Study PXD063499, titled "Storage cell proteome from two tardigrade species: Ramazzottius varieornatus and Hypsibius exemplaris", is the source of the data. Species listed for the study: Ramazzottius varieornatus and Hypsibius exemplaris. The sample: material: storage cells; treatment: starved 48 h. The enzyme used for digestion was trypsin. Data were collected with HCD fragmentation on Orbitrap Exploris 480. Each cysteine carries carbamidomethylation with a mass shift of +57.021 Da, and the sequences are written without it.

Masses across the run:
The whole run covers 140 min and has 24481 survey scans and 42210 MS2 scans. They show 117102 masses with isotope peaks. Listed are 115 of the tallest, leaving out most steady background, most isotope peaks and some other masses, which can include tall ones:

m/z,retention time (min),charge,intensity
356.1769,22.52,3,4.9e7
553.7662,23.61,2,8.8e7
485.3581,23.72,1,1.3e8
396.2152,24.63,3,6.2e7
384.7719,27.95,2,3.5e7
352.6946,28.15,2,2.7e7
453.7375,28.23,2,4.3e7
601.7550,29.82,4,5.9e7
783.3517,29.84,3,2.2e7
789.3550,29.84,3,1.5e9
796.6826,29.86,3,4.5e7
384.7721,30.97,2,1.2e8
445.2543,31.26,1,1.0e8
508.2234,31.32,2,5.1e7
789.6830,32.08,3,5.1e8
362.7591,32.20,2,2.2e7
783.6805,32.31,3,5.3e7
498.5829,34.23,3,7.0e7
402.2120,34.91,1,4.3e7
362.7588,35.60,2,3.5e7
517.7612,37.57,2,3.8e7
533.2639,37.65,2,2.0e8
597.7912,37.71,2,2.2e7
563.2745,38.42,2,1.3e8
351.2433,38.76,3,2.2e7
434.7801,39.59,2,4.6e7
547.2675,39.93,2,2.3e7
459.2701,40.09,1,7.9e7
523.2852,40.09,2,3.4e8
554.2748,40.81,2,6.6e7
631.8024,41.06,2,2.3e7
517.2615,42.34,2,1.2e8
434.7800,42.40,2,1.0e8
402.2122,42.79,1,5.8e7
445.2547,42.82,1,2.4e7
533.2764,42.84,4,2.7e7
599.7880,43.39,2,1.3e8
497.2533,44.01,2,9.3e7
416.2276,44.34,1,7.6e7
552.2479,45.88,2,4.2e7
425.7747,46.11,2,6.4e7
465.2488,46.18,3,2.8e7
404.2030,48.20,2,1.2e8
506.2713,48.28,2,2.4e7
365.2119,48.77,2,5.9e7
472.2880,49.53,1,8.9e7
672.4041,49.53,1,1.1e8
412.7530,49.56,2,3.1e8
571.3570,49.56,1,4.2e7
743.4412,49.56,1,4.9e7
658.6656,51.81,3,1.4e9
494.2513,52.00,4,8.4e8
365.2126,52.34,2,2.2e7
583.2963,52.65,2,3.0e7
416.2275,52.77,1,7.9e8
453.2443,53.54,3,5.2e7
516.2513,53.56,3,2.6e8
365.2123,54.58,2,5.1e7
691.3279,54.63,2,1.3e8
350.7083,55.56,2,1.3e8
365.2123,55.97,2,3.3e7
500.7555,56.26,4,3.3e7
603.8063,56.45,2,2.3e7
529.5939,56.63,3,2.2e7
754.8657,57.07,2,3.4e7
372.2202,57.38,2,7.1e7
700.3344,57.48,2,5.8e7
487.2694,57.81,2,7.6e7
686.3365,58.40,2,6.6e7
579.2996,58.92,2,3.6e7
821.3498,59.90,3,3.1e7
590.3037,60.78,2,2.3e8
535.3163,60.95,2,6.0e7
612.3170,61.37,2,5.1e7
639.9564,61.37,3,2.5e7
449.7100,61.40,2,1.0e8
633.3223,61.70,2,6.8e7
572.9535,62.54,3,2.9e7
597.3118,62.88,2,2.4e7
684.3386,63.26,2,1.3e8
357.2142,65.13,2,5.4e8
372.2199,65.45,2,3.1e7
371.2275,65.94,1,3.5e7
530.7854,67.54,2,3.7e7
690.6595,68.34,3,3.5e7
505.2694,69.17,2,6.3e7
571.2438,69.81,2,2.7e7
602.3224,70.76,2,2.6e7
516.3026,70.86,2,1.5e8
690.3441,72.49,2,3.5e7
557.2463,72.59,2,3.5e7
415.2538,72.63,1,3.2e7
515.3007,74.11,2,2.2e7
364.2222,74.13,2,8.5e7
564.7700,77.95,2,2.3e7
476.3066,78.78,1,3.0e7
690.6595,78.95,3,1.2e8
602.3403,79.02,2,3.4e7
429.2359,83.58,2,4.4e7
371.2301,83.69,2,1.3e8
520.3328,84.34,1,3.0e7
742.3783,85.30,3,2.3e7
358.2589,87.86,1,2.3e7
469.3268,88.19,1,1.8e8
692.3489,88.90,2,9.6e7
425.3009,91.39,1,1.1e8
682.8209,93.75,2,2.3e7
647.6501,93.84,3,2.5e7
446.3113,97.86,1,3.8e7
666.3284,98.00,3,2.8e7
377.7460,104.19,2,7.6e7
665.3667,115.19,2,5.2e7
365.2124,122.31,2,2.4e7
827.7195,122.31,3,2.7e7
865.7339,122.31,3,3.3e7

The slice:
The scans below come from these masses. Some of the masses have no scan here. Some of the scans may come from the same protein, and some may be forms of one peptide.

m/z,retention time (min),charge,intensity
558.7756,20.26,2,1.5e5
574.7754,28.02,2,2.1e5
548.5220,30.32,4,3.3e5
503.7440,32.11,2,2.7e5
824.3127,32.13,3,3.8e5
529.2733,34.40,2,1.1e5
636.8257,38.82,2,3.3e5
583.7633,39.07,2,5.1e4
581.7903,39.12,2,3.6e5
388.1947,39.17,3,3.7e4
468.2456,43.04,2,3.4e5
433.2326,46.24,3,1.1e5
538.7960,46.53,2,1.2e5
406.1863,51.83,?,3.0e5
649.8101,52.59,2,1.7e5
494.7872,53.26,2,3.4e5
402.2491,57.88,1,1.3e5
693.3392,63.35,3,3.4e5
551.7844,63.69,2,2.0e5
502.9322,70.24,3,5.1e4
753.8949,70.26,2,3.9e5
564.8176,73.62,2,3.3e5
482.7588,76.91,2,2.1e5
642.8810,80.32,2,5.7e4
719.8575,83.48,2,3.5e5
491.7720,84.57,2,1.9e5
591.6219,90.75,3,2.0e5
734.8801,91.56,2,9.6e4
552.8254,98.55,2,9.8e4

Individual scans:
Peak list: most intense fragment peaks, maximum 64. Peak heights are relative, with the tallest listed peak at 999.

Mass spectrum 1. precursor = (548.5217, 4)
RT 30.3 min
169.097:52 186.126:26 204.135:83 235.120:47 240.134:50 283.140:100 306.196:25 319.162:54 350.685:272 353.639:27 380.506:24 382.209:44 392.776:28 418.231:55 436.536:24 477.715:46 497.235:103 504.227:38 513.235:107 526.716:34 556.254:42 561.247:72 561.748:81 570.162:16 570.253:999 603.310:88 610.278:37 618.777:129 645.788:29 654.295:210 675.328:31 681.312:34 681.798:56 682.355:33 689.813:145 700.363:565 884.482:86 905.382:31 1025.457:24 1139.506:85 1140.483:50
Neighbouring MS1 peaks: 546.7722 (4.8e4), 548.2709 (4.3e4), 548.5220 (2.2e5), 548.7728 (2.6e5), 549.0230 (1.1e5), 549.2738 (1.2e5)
Peaks accounted for: 169.10 -> int. PA | 186.13 -> y(2)-H2O | 204.14 -> y(2) | 235.12 -> b(2) | 240.13 -> int. PAA | 283.14 -> int. ANP | 319.16 -> y(3) | 350.69 -> y(7)²⁺ | 380.51 -> b(10)³⁺ | 382.21 -> int. PGQV | 418.23 -> y(4) | 436.54 -> b(12)³⁺ | 477.72 -> b(8)²⁺ | 497.24 -> int. PGQVD | 504.23 -> b(9)-H2O²⁺ | 513.24 -> b(9)²⁺ | 561.25 -> b(10)-H2O²⁺ | 561.75 -> b(10)-NH3²⁺ | 570.25 -> b(10)²⁺ | 603.31 -> y(6) | 610.28 -> b(5) | 618.78 -> b(11)²⁺ | 645.79 -> b(12)-NH3²⁺ | 654.30 -> b(12)²⁺ | 681.31 -> b(13)-NH3²⁺ | 682.36 -> y(7)-H2O | 689.81 -> b(13)²⁺ | 700.36 -> y(7) | 884.48 -> y(9) | 1025.46 -> b(9) | 1139.51 -> b(10)
Sequence: PHHTHEQSANPAALPGQVDGK
Match confidence: 0.99
Other possibilities: none close
Protein: Uncharacterized protein (RvY_12774-1, A0A1D1VKN4, Ramazzottius varieornatus)

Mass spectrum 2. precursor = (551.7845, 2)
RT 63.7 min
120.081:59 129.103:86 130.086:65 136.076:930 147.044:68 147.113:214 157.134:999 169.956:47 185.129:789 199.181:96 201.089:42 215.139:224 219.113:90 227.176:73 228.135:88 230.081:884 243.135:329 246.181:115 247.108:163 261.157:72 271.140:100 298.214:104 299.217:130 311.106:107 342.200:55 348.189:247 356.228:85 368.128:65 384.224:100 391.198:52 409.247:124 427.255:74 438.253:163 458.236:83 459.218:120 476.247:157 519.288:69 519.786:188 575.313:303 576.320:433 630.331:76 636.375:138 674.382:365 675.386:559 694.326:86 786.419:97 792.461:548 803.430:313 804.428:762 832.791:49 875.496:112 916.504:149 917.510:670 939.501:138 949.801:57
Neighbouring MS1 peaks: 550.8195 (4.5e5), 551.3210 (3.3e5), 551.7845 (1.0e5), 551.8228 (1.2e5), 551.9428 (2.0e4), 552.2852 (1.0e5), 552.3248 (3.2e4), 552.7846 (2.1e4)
Peaks accounted for: 129.10 -> y(1)-H2O | 130.09 -> y(1)-NH3 | 136.08 -> imm Y | 147.11 -> y(1) | 246.18 -> y(2) | 247.11 -> b(2)-CH4SO | 271.14 -> int. GVN | 311.11 -> b(2) | 368.13 -> b(3) | 384.22 -> int. GVNL | 391.20 -> int. NLY | 409.25 -> y(3) | 519.79 -> prec-CH4SO²⁺ | 636.38 -> y(5) | 694.33 -> b(6) | 792.46 -> y(7) | 875.50 -> y(8)-CH4SO | 939.50 -> y(8)
Sequence: YM(ox)GVNLYVK
Match confidence: 0.99
Other possibilities: none close
Protein: Polyadenylate-binding protein (RvY_14542-1, A0A1D1VTE2, Ramazzottius varieornatus)
Likely co-fragmented peptide: ALLEVVQSGGK, charge 2, m/z 550.82; its peaks: 185.13 -> b(2) | 261.16 -> y(3) | 298.21 -> b(3) | 348.19 -> y(4) | 427.26 -> b(4) | 476.25 -> y(5) | 575.31 -> y(6) | 674.38 -> y(7) | 803.43 -> y(8)

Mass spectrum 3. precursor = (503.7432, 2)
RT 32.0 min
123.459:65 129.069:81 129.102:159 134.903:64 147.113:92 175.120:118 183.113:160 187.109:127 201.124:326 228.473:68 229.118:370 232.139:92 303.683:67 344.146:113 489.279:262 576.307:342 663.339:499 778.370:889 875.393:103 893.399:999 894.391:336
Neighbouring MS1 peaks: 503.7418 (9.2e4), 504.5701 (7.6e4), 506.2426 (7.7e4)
Peaks accounted for: 175.12 -> y(1) | 201.12 -> a(2) | 229.12 -> b(2) | 232.14 -> y(2) | 344.15 -> b(3) | 489.28 -> y(5) | 576.31 -> y(6) | 663.34 -> y(7) | 778.37 -> y(8) | 875.39 -> y(9)-H2O | 893.40 -> y(9)
Sequence: IDDSSGSIGR
Match confidence: 0.99
Other possibilities: none close
Protein: Glycine--tRNA ligase (BV898_10726, A0A1W0WIQ1)

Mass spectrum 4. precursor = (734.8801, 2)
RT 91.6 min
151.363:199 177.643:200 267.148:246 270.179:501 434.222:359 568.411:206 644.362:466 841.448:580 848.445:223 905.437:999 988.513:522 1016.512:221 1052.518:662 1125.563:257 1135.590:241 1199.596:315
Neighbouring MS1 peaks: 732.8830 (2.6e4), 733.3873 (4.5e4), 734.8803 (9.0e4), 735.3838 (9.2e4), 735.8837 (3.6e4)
Peaks accounted for: 270.18 -> b(3) | 434.22 -> y(4) | 644.36 -> y(6) | 905.44 -> y(9) | 988.51 -> y(10)-CH4SO | 1052.52 -> y(10) | 1199.60 -> y(11)
Sequence: LGVFFGGM(ox)PITADK
Match confidence: 0.90
Other possibilities: none close
Protein: RNA helicase (BV898_07350, A0A1W0WTQ0)

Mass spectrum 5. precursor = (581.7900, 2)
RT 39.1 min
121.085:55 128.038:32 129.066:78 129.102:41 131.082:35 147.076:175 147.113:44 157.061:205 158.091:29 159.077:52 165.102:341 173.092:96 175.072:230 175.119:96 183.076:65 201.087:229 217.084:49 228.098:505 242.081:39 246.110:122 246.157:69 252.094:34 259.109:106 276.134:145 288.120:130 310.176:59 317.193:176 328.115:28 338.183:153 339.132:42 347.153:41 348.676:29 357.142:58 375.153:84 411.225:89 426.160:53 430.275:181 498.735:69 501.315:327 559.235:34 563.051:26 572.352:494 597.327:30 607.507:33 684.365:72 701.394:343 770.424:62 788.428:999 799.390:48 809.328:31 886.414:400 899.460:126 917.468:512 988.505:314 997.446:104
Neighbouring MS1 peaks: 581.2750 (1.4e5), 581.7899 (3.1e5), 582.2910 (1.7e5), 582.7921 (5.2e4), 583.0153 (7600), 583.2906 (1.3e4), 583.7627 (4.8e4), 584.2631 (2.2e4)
Peaks accounted for: 131.08 -> int. SA-CO | 147.08 -> a(2) | 157.06 -> b(2)-H2O | 158.09 -> y(1)-NH3 | 159.08 -> int. SA | 173.09 -> int. AE-CO | 175.07 -> b(2) | 175.12 -> y(1) | 183.08 -> int. AE-H2O | 201.09 -> int. AE | 217.08 -> int. ES | 228.10 -> b(3)-H2O | 246.11 -> b(3) | 246.16 -> y(2) | 288.12 -> int. SAE | 317.19 -> y(3) | 357.14 -> b(4)-H2O | 375.15 -> b(4) | 430.28 -> y(4) | 501.32 -> y(5) | 572.35 -> y(6) | 684.37 -> y(7)-NH3 | 701.39 -> y(7) | 770.42 -> y(8)-H2O | 788.43 -> y(8) | 899.46 -> y(9)-H2O | 917.47 -> y(9) | 988.51 -> y(10)
Sequence: SSAESEAALAAR
Match confidence: 0.99
Other possibilities: none close
Protein: Uncharacterized protein (BV898_01080, A0A1W0XDJ5)

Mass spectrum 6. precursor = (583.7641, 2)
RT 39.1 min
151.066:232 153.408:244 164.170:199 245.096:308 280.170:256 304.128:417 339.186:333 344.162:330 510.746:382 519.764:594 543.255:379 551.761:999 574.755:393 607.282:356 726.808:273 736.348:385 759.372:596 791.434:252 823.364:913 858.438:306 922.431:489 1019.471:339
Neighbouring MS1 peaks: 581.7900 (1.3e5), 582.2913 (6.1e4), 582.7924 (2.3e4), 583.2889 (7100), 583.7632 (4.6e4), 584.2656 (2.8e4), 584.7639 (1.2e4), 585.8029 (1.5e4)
Peaks accounted for: 245.10 -> b(2) | 344.16 -> b(3) | 551.76 -> prec-CH4SO²⁺ | 574.76 -> prec-H2O²⁺ | 607.28 -> y(5) | 823.36 -> y(7) | 922.43 -> y(8) | 1019.47 -> y(9)
Sequence: M(ox)PVSEDM(ox)LGR
Match confidence: 0.90
Other possibilities: none close
Protein: Vacuolar proton pump subunit B (BV898_10386, A0A1W0WK27)

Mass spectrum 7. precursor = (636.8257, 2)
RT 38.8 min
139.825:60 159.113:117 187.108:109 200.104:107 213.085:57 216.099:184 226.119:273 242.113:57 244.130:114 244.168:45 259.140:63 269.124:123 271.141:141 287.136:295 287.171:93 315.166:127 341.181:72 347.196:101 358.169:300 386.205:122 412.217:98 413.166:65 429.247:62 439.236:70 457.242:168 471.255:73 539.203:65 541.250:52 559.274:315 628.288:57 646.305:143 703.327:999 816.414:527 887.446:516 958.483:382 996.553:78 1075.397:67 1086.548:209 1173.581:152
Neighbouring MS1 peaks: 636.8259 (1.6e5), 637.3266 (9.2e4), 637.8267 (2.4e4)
Peaks accounted for: 159.11 -> a(2) | 187.11 -> b(2) | 200.10 -> int. GAA | 216.10 -> int. SGA | 226.12 -> b(3)-H2O | 242.11 -> int. GSP | 244.13 -> b(3) | 271.14 -> int. GAAA | 287.14 -> int. SGAA | 287.17 -> a(4) | 315.17 -> b(4) | 347.20 -> y(3) | 386.21 -> b(5) | 413.17 -> int. PDAE | 429.25 -> a(6) | 439.24 -> b(6)-H2O | 457.24 -> b(6) | 559.27 -> y(5) | 628.29 -> y(6)-H2O | 646.31 -> y(6) | 703.33 -> y(7) | 816.41 -> y(8) | 887.45 -> y(9) | 958.48 -> y(10) | 1086.55 -> y(12) | 1173.58 -> y(13)
Sequence: VSGAAAIGSPDAEK
Match confidence: 0.99
Other possibilities: none close
Protein: PB1 domain-containing protein (BV898_03836, A0A1W0X4H0)

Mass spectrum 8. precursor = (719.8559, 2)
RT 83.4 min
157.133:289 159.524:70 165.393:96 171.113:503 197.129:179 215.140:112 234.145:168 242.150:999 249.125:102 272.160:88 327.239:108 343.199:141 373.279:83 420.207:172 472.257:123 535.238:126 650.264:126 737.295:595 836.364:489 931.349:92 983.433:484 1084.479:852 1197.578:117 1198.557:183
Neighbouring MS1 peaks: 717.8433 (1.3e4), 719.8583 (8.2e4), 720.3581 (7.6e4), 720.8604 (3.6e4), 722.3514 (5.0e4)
Peaks accounted for: 171.11 -> b(2) | 197.13 -> int. IT-H2O | 215.14 -> int. IT | 234.15 -> y(2) | 242.15 -> b(3) | 249.13 -> int. TF | 420.21 -> y(4) | 535.24 -> y(5) | 650.26 -> y(6) | 737.30 -> y(7) | 836.36 -> y(8) | 983.43 -> y(9) | 1084.48 -> y(10)
Sequence: GLAITFVSDDADSK
Match confidence: 0.99
Other possibilities: none close
Protein: RNA helicase (BV898_07350, A0A1W0WTQ0)

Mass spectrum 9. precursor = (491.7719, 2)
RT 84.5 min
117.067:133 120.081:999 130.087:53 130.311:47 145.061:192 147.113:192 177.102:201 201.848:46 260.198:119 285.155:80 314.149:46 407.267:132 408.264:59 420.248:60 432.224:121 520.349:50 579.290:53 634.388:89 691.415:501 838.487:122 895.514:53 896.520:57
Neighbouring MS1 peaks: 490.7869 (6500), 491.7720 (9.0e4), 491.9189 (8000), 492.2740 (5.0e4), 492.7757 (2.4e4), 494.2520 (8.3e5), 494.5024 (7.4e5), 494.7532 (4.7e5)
Peaks accounted for: 117.07 -> a(2) | 120.08 -> imm F | 130.09 -> y(1)-NH3 | 145.06 -> b(2) | 147.11 -> y(1) | 260.20 -> y(2) | 285.16 -> int. GNI | 407.27 -> y(3) | 432.22 -> int. FGNI | 520.35 -> y(4) | 634.39 -> y(5) | 691.42 -> y(6) | 838.49 -> y(7) | 895.51 -> y(8) | 896.52 -> y(8) isotope
Sequence: SGFGNIFIK
Match confidence: 0.99
Other possibilities: none close
Protein: Polyadenylate-binding protein (RvY_14542-1, A0A1D1VTE2, Ramazzottius varieornatus)

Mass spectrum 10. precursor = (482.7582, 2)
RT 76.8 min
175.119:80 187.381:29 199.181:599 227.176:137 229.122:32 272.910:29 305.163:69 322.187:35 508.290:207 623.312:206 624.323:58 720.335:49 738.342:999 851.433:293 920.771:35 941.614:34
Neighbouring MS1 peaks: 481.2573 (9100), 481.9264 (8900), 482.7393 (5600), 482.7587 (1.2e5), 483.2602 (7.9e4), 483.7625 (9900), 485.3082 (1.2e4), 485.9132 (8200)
Peaks accounted for: 175.12 -> y(1) | 199.18 -> a(2) | 227.18 -> b(2) | 305.16 -> y(2)-NH3 | 322.19 -> y(2) | 508.29 -> y(4) | 623.31 -> y(5) | 720.34 -> y(6)-H2O | 738.34 -> y(6) | 851.43 -> y(7)
Sequence: LLDDSVFR
Match confidence: 0.99
Other possibilities: none close
Protein: Proteasome subunit alpha type (BV898_08727, A0A1W0WPS7)

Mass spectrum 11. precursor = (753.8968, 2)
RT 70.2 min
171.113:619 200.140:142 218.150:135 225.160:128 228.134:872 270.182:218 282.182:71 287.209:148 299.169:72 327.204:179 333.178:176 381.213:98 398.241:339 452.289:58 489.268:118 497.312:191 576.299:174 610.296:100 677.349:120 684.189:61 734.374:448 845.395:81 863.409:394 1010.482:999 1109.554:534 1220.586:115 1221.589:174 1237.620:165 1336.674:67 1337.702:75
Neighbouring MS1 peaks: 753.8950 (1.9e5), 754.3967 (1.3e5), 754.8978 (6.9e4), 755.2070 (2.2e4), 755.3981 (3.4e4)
Peaks accounted for: 171.11 -> b(2) | 200.14 -> y(2)-H2O | 218.15 -> y(2) | 228.13 -> int. VQ | 270.18 -> b(3) | 327.20 -> int. VVQ | 333.18 -> y(3) | 381.21 -> b(4)-NH3 | 398.24 -> b(4) | 489.27 -> y(5) | 497.31 -> b(5) | 576.30 -> y(6) | 610.30 -> y(12)-H2O²⁺ | 677.35 -> y(7) | 734.37 -> y(8) | 845.40 -> y(9)-H2O | 863.41 -> y(9) | 1010.48 -> y(10) | 1109.55 -> y(11) | 1220.59 -> y(12)-NH3 | 1237.62 -> y(12) | 1336.67 -> y(13)
Sequence: AVVQVFEGTSGVDAK
Match confidence: 0.99
Other possibilities: none close
Protein: Vacuolar proton pump subunit B (BV898_10386, A0A1W0WK27)

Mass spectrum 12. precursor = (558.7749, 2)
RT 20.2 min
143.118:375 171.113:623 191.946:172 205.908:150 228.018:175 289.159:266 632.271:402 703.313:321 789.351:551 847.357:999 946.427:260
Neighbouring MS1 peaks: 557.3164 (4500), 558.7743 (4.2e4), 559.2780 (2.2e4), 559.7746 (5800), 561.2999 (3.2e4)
Peaks accounted for: 143.12 -> a(2) | 171.11 -> b(2) | 289.16 -> y(2) | 632.27 -> y(6) | 703.31 -> y(7) | 847.36 -> y(9) | 946.43 -> y(10)
Sequence: VAVGSAGGNDNR
Match confidence: 0.90
Other possibilities: none close
Protein: PB1 domain-containing protein (BV898_03836, A0A1W0X4H0)

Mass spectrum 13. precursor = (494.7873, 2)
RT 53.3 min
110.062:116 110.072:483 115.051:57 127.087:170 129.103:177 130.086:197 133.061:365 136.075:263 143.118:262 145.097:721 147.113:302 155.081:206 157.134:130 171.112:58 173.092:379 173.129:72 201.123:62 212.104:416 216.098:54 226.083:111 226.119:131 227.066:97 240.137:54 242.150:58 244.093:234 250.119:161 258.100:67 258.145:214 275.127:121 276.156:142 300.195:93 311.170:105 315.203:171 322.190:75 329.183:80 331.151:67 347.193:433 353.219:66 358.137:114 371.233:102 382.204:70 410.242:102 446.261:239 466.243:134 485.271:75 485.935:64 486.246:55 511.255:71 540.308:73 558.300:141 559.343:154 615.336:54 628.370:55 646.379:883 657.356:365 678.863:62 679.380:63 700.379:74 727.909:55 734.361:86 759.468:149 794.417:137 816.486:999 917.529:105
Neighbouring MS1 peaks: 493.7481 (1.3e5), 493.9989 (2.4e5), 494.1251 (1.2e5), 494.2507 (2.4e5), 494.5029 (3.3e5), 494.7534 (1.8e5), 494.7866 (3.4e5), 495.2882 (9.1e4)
Peaks accounted for: 129.10 -> y(1)-H2O | 130.09 -> y(1)-NH3 | 143.12 -> int. GI-CO | 145.10 -> a(2) | 147.11 -> y(1) | 155.08 -> b(2)-H2O | 171.11 -> int. GI | 173.09 -> b(2) | 173.13 -> int. IS-CO | 201.12 -> int. IS | 212.10 -> b(3)-H2O | 258.15 -> y(2)-H2O | 276.16 -> y(2) | 300.20 -> int. SLV | 329.18 -> y(3)-H2O | 347.19 -> y(3) | 371.23 -> y(7)-H2O²⁺ | 446.26 -> y(4) | 559.34 -> y(5) | 628.37 -> y(6)-H2O | 646.38 -> y(6) | 759.47 -> y(7) | 816.49 -> y(8) | 917.53 -> y(9)
Sequence: ATGISLVAEK
Match confidence: 0.99
Other possibilities: none close
Protein: Glycine--tRNA ligase (BV898_10726, A0A1W0WIQ1)

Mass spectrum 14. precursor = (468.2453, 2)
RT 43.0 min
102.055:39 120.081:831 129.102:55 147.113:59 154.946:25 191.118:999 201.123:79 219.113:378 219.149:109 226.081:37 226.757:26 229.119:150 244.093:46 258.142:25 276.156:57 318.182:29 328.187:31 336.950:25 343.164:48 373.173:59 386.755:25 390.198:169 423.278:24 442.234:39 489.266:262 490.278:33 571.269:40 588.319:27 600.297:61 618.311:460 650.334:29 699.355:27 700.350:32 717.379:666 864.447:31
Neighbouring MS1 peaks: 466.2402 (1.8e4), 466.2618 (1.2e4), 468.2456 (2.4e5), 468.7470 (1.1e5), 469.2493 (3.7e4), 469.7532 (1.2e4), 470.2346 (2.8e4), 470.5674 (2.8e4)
Peaks accounted for: 102.06 -> imm E | 120.08 -> imm F | 129.10 -> y(1)-H2O | 147.11 -> y(1) | 191.12 -> a(2) | 201.12 -> int. VE-CO | 219.11 -> b(2) | 226.08 -> int. NE-H2O | 229.12 -> int. VE | 244.09 -> int. NE | 258.14 -> y(2)-H2O | 276.16 -> y(2) | 318.18 -> b(3) | 328.19 -> int. VEV | 343.16 -> int. EVN | 373.17 -> y(3)-NH3 | 390.20 -> y(3) | 489.27 -> y(4) | 600.30 -> y(5)-H2O | 618.31 -> y(5) | 700.35 -> y(6)-NH3 | 717.38 -> y(6) | 864.45 -> y(7)
Sequence: AFVEVNEK
Match confidence: 0.99
Other possibilities: none close
Protein: Serpin domain-containing protein (RvY_01056-1, A0A1D1UL25, Ramazzottius varieornatus)

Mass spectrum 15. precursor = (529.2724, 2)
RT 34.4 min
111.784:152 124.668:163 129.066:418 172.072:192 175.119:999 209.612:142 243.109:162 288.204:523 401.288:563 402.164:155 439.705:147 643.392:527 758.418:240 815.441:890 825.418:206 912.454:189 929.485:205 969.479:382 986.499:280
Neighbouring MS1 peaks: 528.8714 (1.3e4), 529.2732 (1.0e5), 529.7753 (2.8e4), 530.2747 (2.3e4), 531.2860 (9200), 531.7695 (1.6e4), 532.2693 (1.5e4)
Peaks accounted for: 129.07 -> b(2) | 172.07 -> int. GN | 175.12 -> y(1) | 243.11 -> b(3) | 288.20 -> y(2) | 401.29 -> y(3) | 643.39 -> y(5) | 758.42 -> y(6) | 815.44 -> y(7) | 912.45 -> y(8)-NH3 | 929.49 -> y(8) | 969.48 -> y(9)-NH3 | 986.50 -> y(9)
Sequence: AGNGDNQLIR
Match confidence: 0.99
Other possibilities: none close
Protein: Uncharacterized protein (BV898_08926, A0A1W0WNX9)

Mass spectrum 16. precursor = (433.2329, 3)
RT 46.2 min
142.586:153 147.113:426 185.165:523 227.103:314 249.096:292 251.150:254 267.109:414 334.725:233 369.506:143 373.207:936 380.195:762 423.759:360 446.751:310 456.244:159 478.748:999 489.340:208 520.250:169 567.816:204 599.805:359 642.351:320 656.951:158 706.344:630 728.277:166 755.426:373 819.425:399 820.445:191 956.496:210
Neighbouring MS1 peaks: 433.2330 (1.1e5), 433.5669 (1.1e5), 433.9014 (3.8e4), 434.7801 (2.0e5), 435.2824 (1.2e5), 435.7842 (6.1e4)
Peaks accounted for: 147.11 -> y(1) | 185.17 -> a(2) | 227.10 -> int. PE | 249.10 -> int. EH-H2O | 251.15 -> int. HL | 267.11 -> int. EH | 373.21 -> y(3) | 380.20 -> int. LEH | 446.75 -> y(8)-CH4SO²⁺ | 456.24 -> y(4)-CH4SO | 478.75 -> y(8)²⁺ | 520.25 -> y(4) | 599.81 -> y(10)²⁺ | 642.35 -> y(6)-CH4SO | 706.34 -> y(6) | 755.43 -> y(7)-CH4SO | 819.43 -> y(7) | 956.50 -> y(8)
Sequence: VLEHLSVM(ox)PEK
Match confidence: 0.99
Other possibilities: none close
Protein: Glycine--tRNA ligase (BV898_10726, A0A1W0WIQ1)

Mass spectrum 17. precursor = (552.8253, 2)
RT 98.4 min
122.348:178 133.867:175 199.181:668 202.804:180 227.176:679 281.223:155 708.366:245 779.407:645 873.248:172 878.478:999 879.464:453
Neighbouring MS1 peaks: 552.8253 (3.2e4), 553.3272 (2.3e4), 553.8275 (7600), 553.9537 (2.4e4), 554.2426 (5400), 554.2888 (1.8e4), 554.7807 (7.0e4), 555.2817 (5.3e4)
Peaks accounted for: 199.18 -> a(2) | 227.18 -> b(2) | 708.37 -> y(6) | 779.41 -> y(7) | 878.48 -> y(8)
Sequence: LLVATDLFGR
Match confidence: 0.90
Other possibilities: none close
Protein: RNA helicase (BV898_07350, A0A1W0WTQ0)

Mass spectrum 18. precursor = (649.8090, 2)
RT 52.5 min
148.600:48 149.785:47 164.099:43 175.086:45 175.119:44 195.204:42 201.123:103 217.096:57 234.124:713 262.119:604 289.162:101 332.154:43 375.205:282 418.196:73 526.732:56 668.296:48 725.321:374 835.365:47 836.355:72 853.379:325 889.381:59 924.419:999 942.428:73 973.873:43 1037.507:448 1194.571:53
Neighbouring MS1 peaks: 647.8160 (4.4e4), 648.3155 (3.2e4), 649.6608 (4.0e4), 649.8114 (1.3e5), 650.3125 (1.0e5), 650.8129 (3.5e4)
Peaks accounted for: 175.12 -> y(1) | 234.12 -> a(2) | 262.12 -> b(2) | 289.16 -> y(2) | 375.21 -> b(3) | 668.30 -> y(5) | 725.32 -> y(6) | 835.37 -> y(7)-H2O | 836.36 -> y(7)-NH3 | 853.38 -> y(7) | 924.42 -> y(8) | 1037.51 -> y(9)
Sequence: NFIAQGSYENR
Match confidence: 0.99
Other possibilities: none close
Protein: Vacuolar proton pump subunit B (BV898_10386, A0A1W0WK27)

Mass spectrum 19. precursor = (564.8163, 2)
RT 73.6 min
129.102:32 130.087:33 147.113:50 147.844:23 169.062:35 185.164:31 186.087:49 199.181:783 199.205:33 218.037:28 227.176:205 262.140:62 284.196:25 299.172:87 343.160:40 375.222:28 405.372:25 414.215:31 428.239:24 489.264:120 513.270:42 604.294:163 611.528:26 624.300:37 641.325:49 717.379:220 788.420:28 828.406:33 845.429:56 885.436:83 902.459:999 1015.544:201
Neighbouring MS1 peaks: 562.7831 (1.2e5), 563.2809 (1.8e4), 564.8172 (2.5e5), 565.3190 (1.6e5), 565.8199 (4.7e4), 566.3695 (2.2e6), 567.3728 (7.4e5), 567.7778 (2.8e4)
Peaks accounted for: 129.10 -> y(1)-H2O | 130.09 -> y(1)-NH3 | 147.11 -> y(1) | 186.09 -> int. GQ | 199.18 -> a(2) | 227.18 -> b(2) | 262.14 -> y(2) | 284.20 -> b(3) | 299.17 -> int. LGQ | 343.16 -> int. LDN | 375.22 -> y(3) | 414.22 -> y(7)-H2O²⁺ | 489.26 -> y(4) | 604.29 -> y(5) | 717.38 -> y(6) | 828.41 -> y(7)-NH3 | 885.44 -> y(8)-NH3 | 902.46 -> y(8) | 1015.54 -> y(9)
Sequence: LLGQLDNLDK
Match confidence: 0.99
Other possibilities: none close
Protein: Glycine--tRNA ligase (BV898_10726, A0A1W0WIQ1)

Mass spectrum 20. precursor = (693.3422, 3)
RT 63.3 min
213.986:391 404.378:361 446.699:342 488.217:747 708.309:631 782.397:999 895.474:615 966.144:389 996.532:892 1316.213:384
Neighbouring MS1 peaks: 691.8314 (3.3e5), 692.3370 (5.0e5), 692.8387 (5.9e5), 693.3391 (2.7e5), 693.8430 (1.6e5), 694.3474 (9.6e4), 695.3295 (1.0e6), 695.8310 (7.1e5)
Peaks accounted for: 446.70 -> b(10)-H2O²⁺ | 708.31 -> b(8) | 782.40 -> y(6) | 895.47 -> y(7) | 996.53 -> y(8)
Sequence: DGAAHGQATTTATITEIEYK
Match confidence: 0.60
Other possibilities: none close
Protein: Epidermal retinol dehydrogenase 2 (BV898_04120, A0A1W0X2Y4), if the peptide is right

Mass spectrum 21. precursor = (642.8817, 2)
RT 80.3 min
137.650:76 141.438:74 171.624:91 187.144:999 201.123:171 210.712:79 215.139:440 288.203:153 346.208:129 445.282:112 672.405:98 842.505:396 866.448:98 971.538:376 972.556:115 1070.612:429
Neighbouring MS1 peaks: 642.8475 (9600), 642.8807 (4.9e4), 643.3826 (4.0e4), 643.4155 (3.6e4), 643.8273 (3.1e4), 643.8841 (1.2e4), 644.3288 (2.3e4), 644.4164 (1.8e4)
Peaks accounted for: 187.14 -> a(2) | 201.12 -> y(2)-NH3 | 215.14 -> b(2) | 346.21 -> y(3) | 445.28 -> y(4) | 672.41 -> y(6) | 842.51 -> y(8) | 971.54 -> y(9) | 1070.61 -> y(10)
Sequence: TIVEGLNLVQAK
Match confidence: 0.99
Other possibilities: none close
Protein: 39S ribosomal protein L12, mitochondrial (BV898_12635, A0A1W0WD81)

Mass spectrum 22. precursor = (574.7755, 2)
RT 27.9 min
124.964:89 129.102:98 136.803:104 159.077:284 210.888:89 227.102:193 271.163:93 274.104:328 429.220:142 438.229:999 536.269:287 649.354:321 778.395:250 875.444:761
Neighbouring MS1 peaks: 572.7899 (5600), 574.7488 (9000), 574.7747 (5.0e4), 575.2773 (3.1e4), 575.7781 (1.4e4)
Peaks accounted for: 129.10 -> y(1)-H2O | 159.08 -> b(2) | 227.10 -> int. PE | 274.10 -> b(3) | 429.22 -> y(9)-H2O²⁺ | 438.23 -> y(9)²⁺ | 536.27 -> y(6) | 649.35 -> y(7) | 778.40 -> y(8) | 875.44 -> y(9)
Sequence: TGDPELTSGSGK
Match confidence: 0.90
Other possibilities: none close
Protein: Uncharacterized protein (BV898_01080, A0A1W0XDJ5)

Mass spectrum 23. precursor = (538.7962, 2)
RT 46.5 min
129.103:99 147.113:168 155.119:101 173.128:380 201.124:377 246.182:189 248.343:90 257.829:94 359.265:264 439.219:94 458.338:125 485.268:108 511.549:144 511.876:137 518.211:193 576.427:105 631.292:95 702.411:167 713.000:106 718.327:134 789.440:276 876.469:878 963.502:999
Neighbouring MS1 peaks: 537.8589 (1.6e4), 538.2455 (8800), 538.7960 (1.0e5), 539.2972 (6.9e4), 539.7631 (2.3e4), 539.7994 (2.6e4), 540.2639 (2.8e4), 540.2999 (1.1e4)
Peaks accounted for: 129.10 -> y(1)-H2O | 147.11 -> y(1) | 173.13 -> a(2) | 201.12 -> b(2) | 246.18 -> y(2) | 359.27 -> y(3) | 458.34 -> y(4) | 702.41 -> y(6) | 718.33 -> b(7) | 789.44 -> y(7) | 876.47 -> y(8) | 963.50 -> y(9)
Sequence: LSSSDEVIVK
Match confidence: 0.99
Other possibilities: none close
Protein: PB1 domain-containing protein (BV898_03836, A0A1W0X4H0)

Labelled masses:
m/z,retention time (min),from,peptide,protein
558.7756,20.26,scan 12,VAVGSAGGNDNR,PB1 domain-containing protein (A0A1W0X4H0)
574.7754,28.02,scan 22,TGDPELTSGSGK,Uncharacterized protein (A0A1W0XDJ5)
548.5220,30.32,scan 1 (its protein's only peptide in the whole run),PHHTHEQSANPAALPGQVDGK,Uncharacterized protein (A0A1D1VKN4) (rests on one peptide)
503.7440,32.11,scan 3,IDDSSGSIGR,Glycine--tRNA ligase (A0A1W0WIQ1)
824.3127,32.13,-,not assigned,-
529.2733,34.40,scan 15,AGNGDNQLIR,Uncharacterized protein (A0A1W0WNX9)
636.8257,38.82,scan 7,VSGAAAIGSPDAEK,PB1 domain-containing protein (A0A1W0X4H0)
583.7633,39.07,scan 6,M(ox)PVSEDM(ox)LGR,Vacuolar proton pump subunit B (A0A1W0WK27)
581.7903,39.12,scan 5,SSAESEAALAAR,Uncharacterized protein (A0A1W0XDJ5)
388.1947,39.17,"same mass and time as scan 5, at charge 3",SSAESEAALAAR,Uncharacterized protein (A0A1W0XDJ5)
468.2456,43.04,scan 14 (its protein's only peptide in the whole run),AFVEVNEK,Serpin domain-containing protein (A0A1D1UL25) (rests on one peptide)
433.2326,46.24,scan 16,VLEHLSVM(ox)PEK,Glycine--tRNA ligase (A0A1W0WIQ1)
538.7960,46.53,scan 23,LSSSDEVIVK,PB1 domain-containing protein (A0A1W0X4H0)
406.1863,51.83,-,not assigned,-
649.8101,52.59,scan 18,NFIAQGSYENR,Vacuolar proton pump subunit B (A0A1W0WK27)
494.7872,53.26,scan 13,ATGISLVAEK,Glycine--tRNA ligase (A0A1W0WIQ1)
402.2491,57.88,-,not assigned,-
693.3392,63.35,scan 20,DGAAHGQATTTATITEIEYK (uncertain),"Epidermal retinol dehydrogenase 2 (A0A1W0X2Y4), if the peptide is right"
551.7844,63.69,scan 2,YM(ox)GVNLYVK,Polyadenylate-binding protein (A0A1D1VTE2)
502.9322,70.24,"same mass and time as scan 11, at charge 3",AVVQVFEGTSGVDAK,Vacuolar proton pump subunit B (A0A1W0WK27)
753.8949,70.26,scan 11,AVVQVFEGTSGVDAK,Vacuolar proton pump subunit B (A0A1W0WK27)
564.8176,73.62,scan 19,LLGQLDNLDK,Glycine--tRNA ligase (A0A1W0WIQ1)
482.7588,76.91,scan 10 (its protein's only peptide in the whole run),LLDDSVFR,Proteasome subunit alpha type (A0A1W0WPS7) (rests on one peptide)
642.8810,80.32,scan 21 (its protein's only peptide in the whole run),TIVEGLNLVQAK,"39S ribosomal protein L12, mitochondrial (A0A1W0WD81) (rests on one peptide)"
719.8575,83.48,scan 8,GLAITFVSDDADSK,RNA helicase (A0A1W0WTQ0)
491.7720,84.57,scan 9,SGFGNIFIK,Polyadenylate-binding protein (A0A1D1VTE2)
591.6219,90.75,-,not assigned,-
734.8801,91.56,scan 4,LGVFFGGM(ox)PITADK,RNA helicase (A0A1W0WTQ0)
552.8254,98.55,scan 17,LLVATDLFGR,RNA helicase (A0A1W0WTQ0)

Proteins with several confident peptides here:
- Scans 2 and 9: 2 peptides of Polyadenylate-binding protein (RvY_14542-1, A0A1D1VTE2, Ramazzottius varieornatus). These scans cover residues 96-104 and 293-301 of its 692 residues.
- Scans 3, 13, 16 and 19: 4 peptides of Glycine--tRNA ligase (BV898_10726, A0A1W0WIQ1). These scans cover residues 244-253, 477-486, 517-527 and 649-658 of its 738 residues.
- Scans 4, 8 and 17: 3 peptides of RNA helicase (BV898_07350, A0A1W0WTQ0). These scans cover residues 152-165, 347-356 and 392-405 of its 434 residues.
- Scans 5 and 22: 2 peptides of Uncharacterized protein (BV898_01080, A0A1W0XDJ5). These scans cover residues 8-19 and 52-63 of its 125 residues.
- Scans 6, 11 and 18: 3 peptides of Vacuolar proton pump subunit B (BV898_10386, A0A1W0WK27). These scans cover residues 78-92, 105-114 and 446-456 of its 505 residues.
- Scans 7, 12 and 23: 3 peptides of PB1 domain-containing protein (BV898_03836, A0A1W0X4H0). These scans cover residues 55-66, 104-113 and 195-208 of its 509 residues.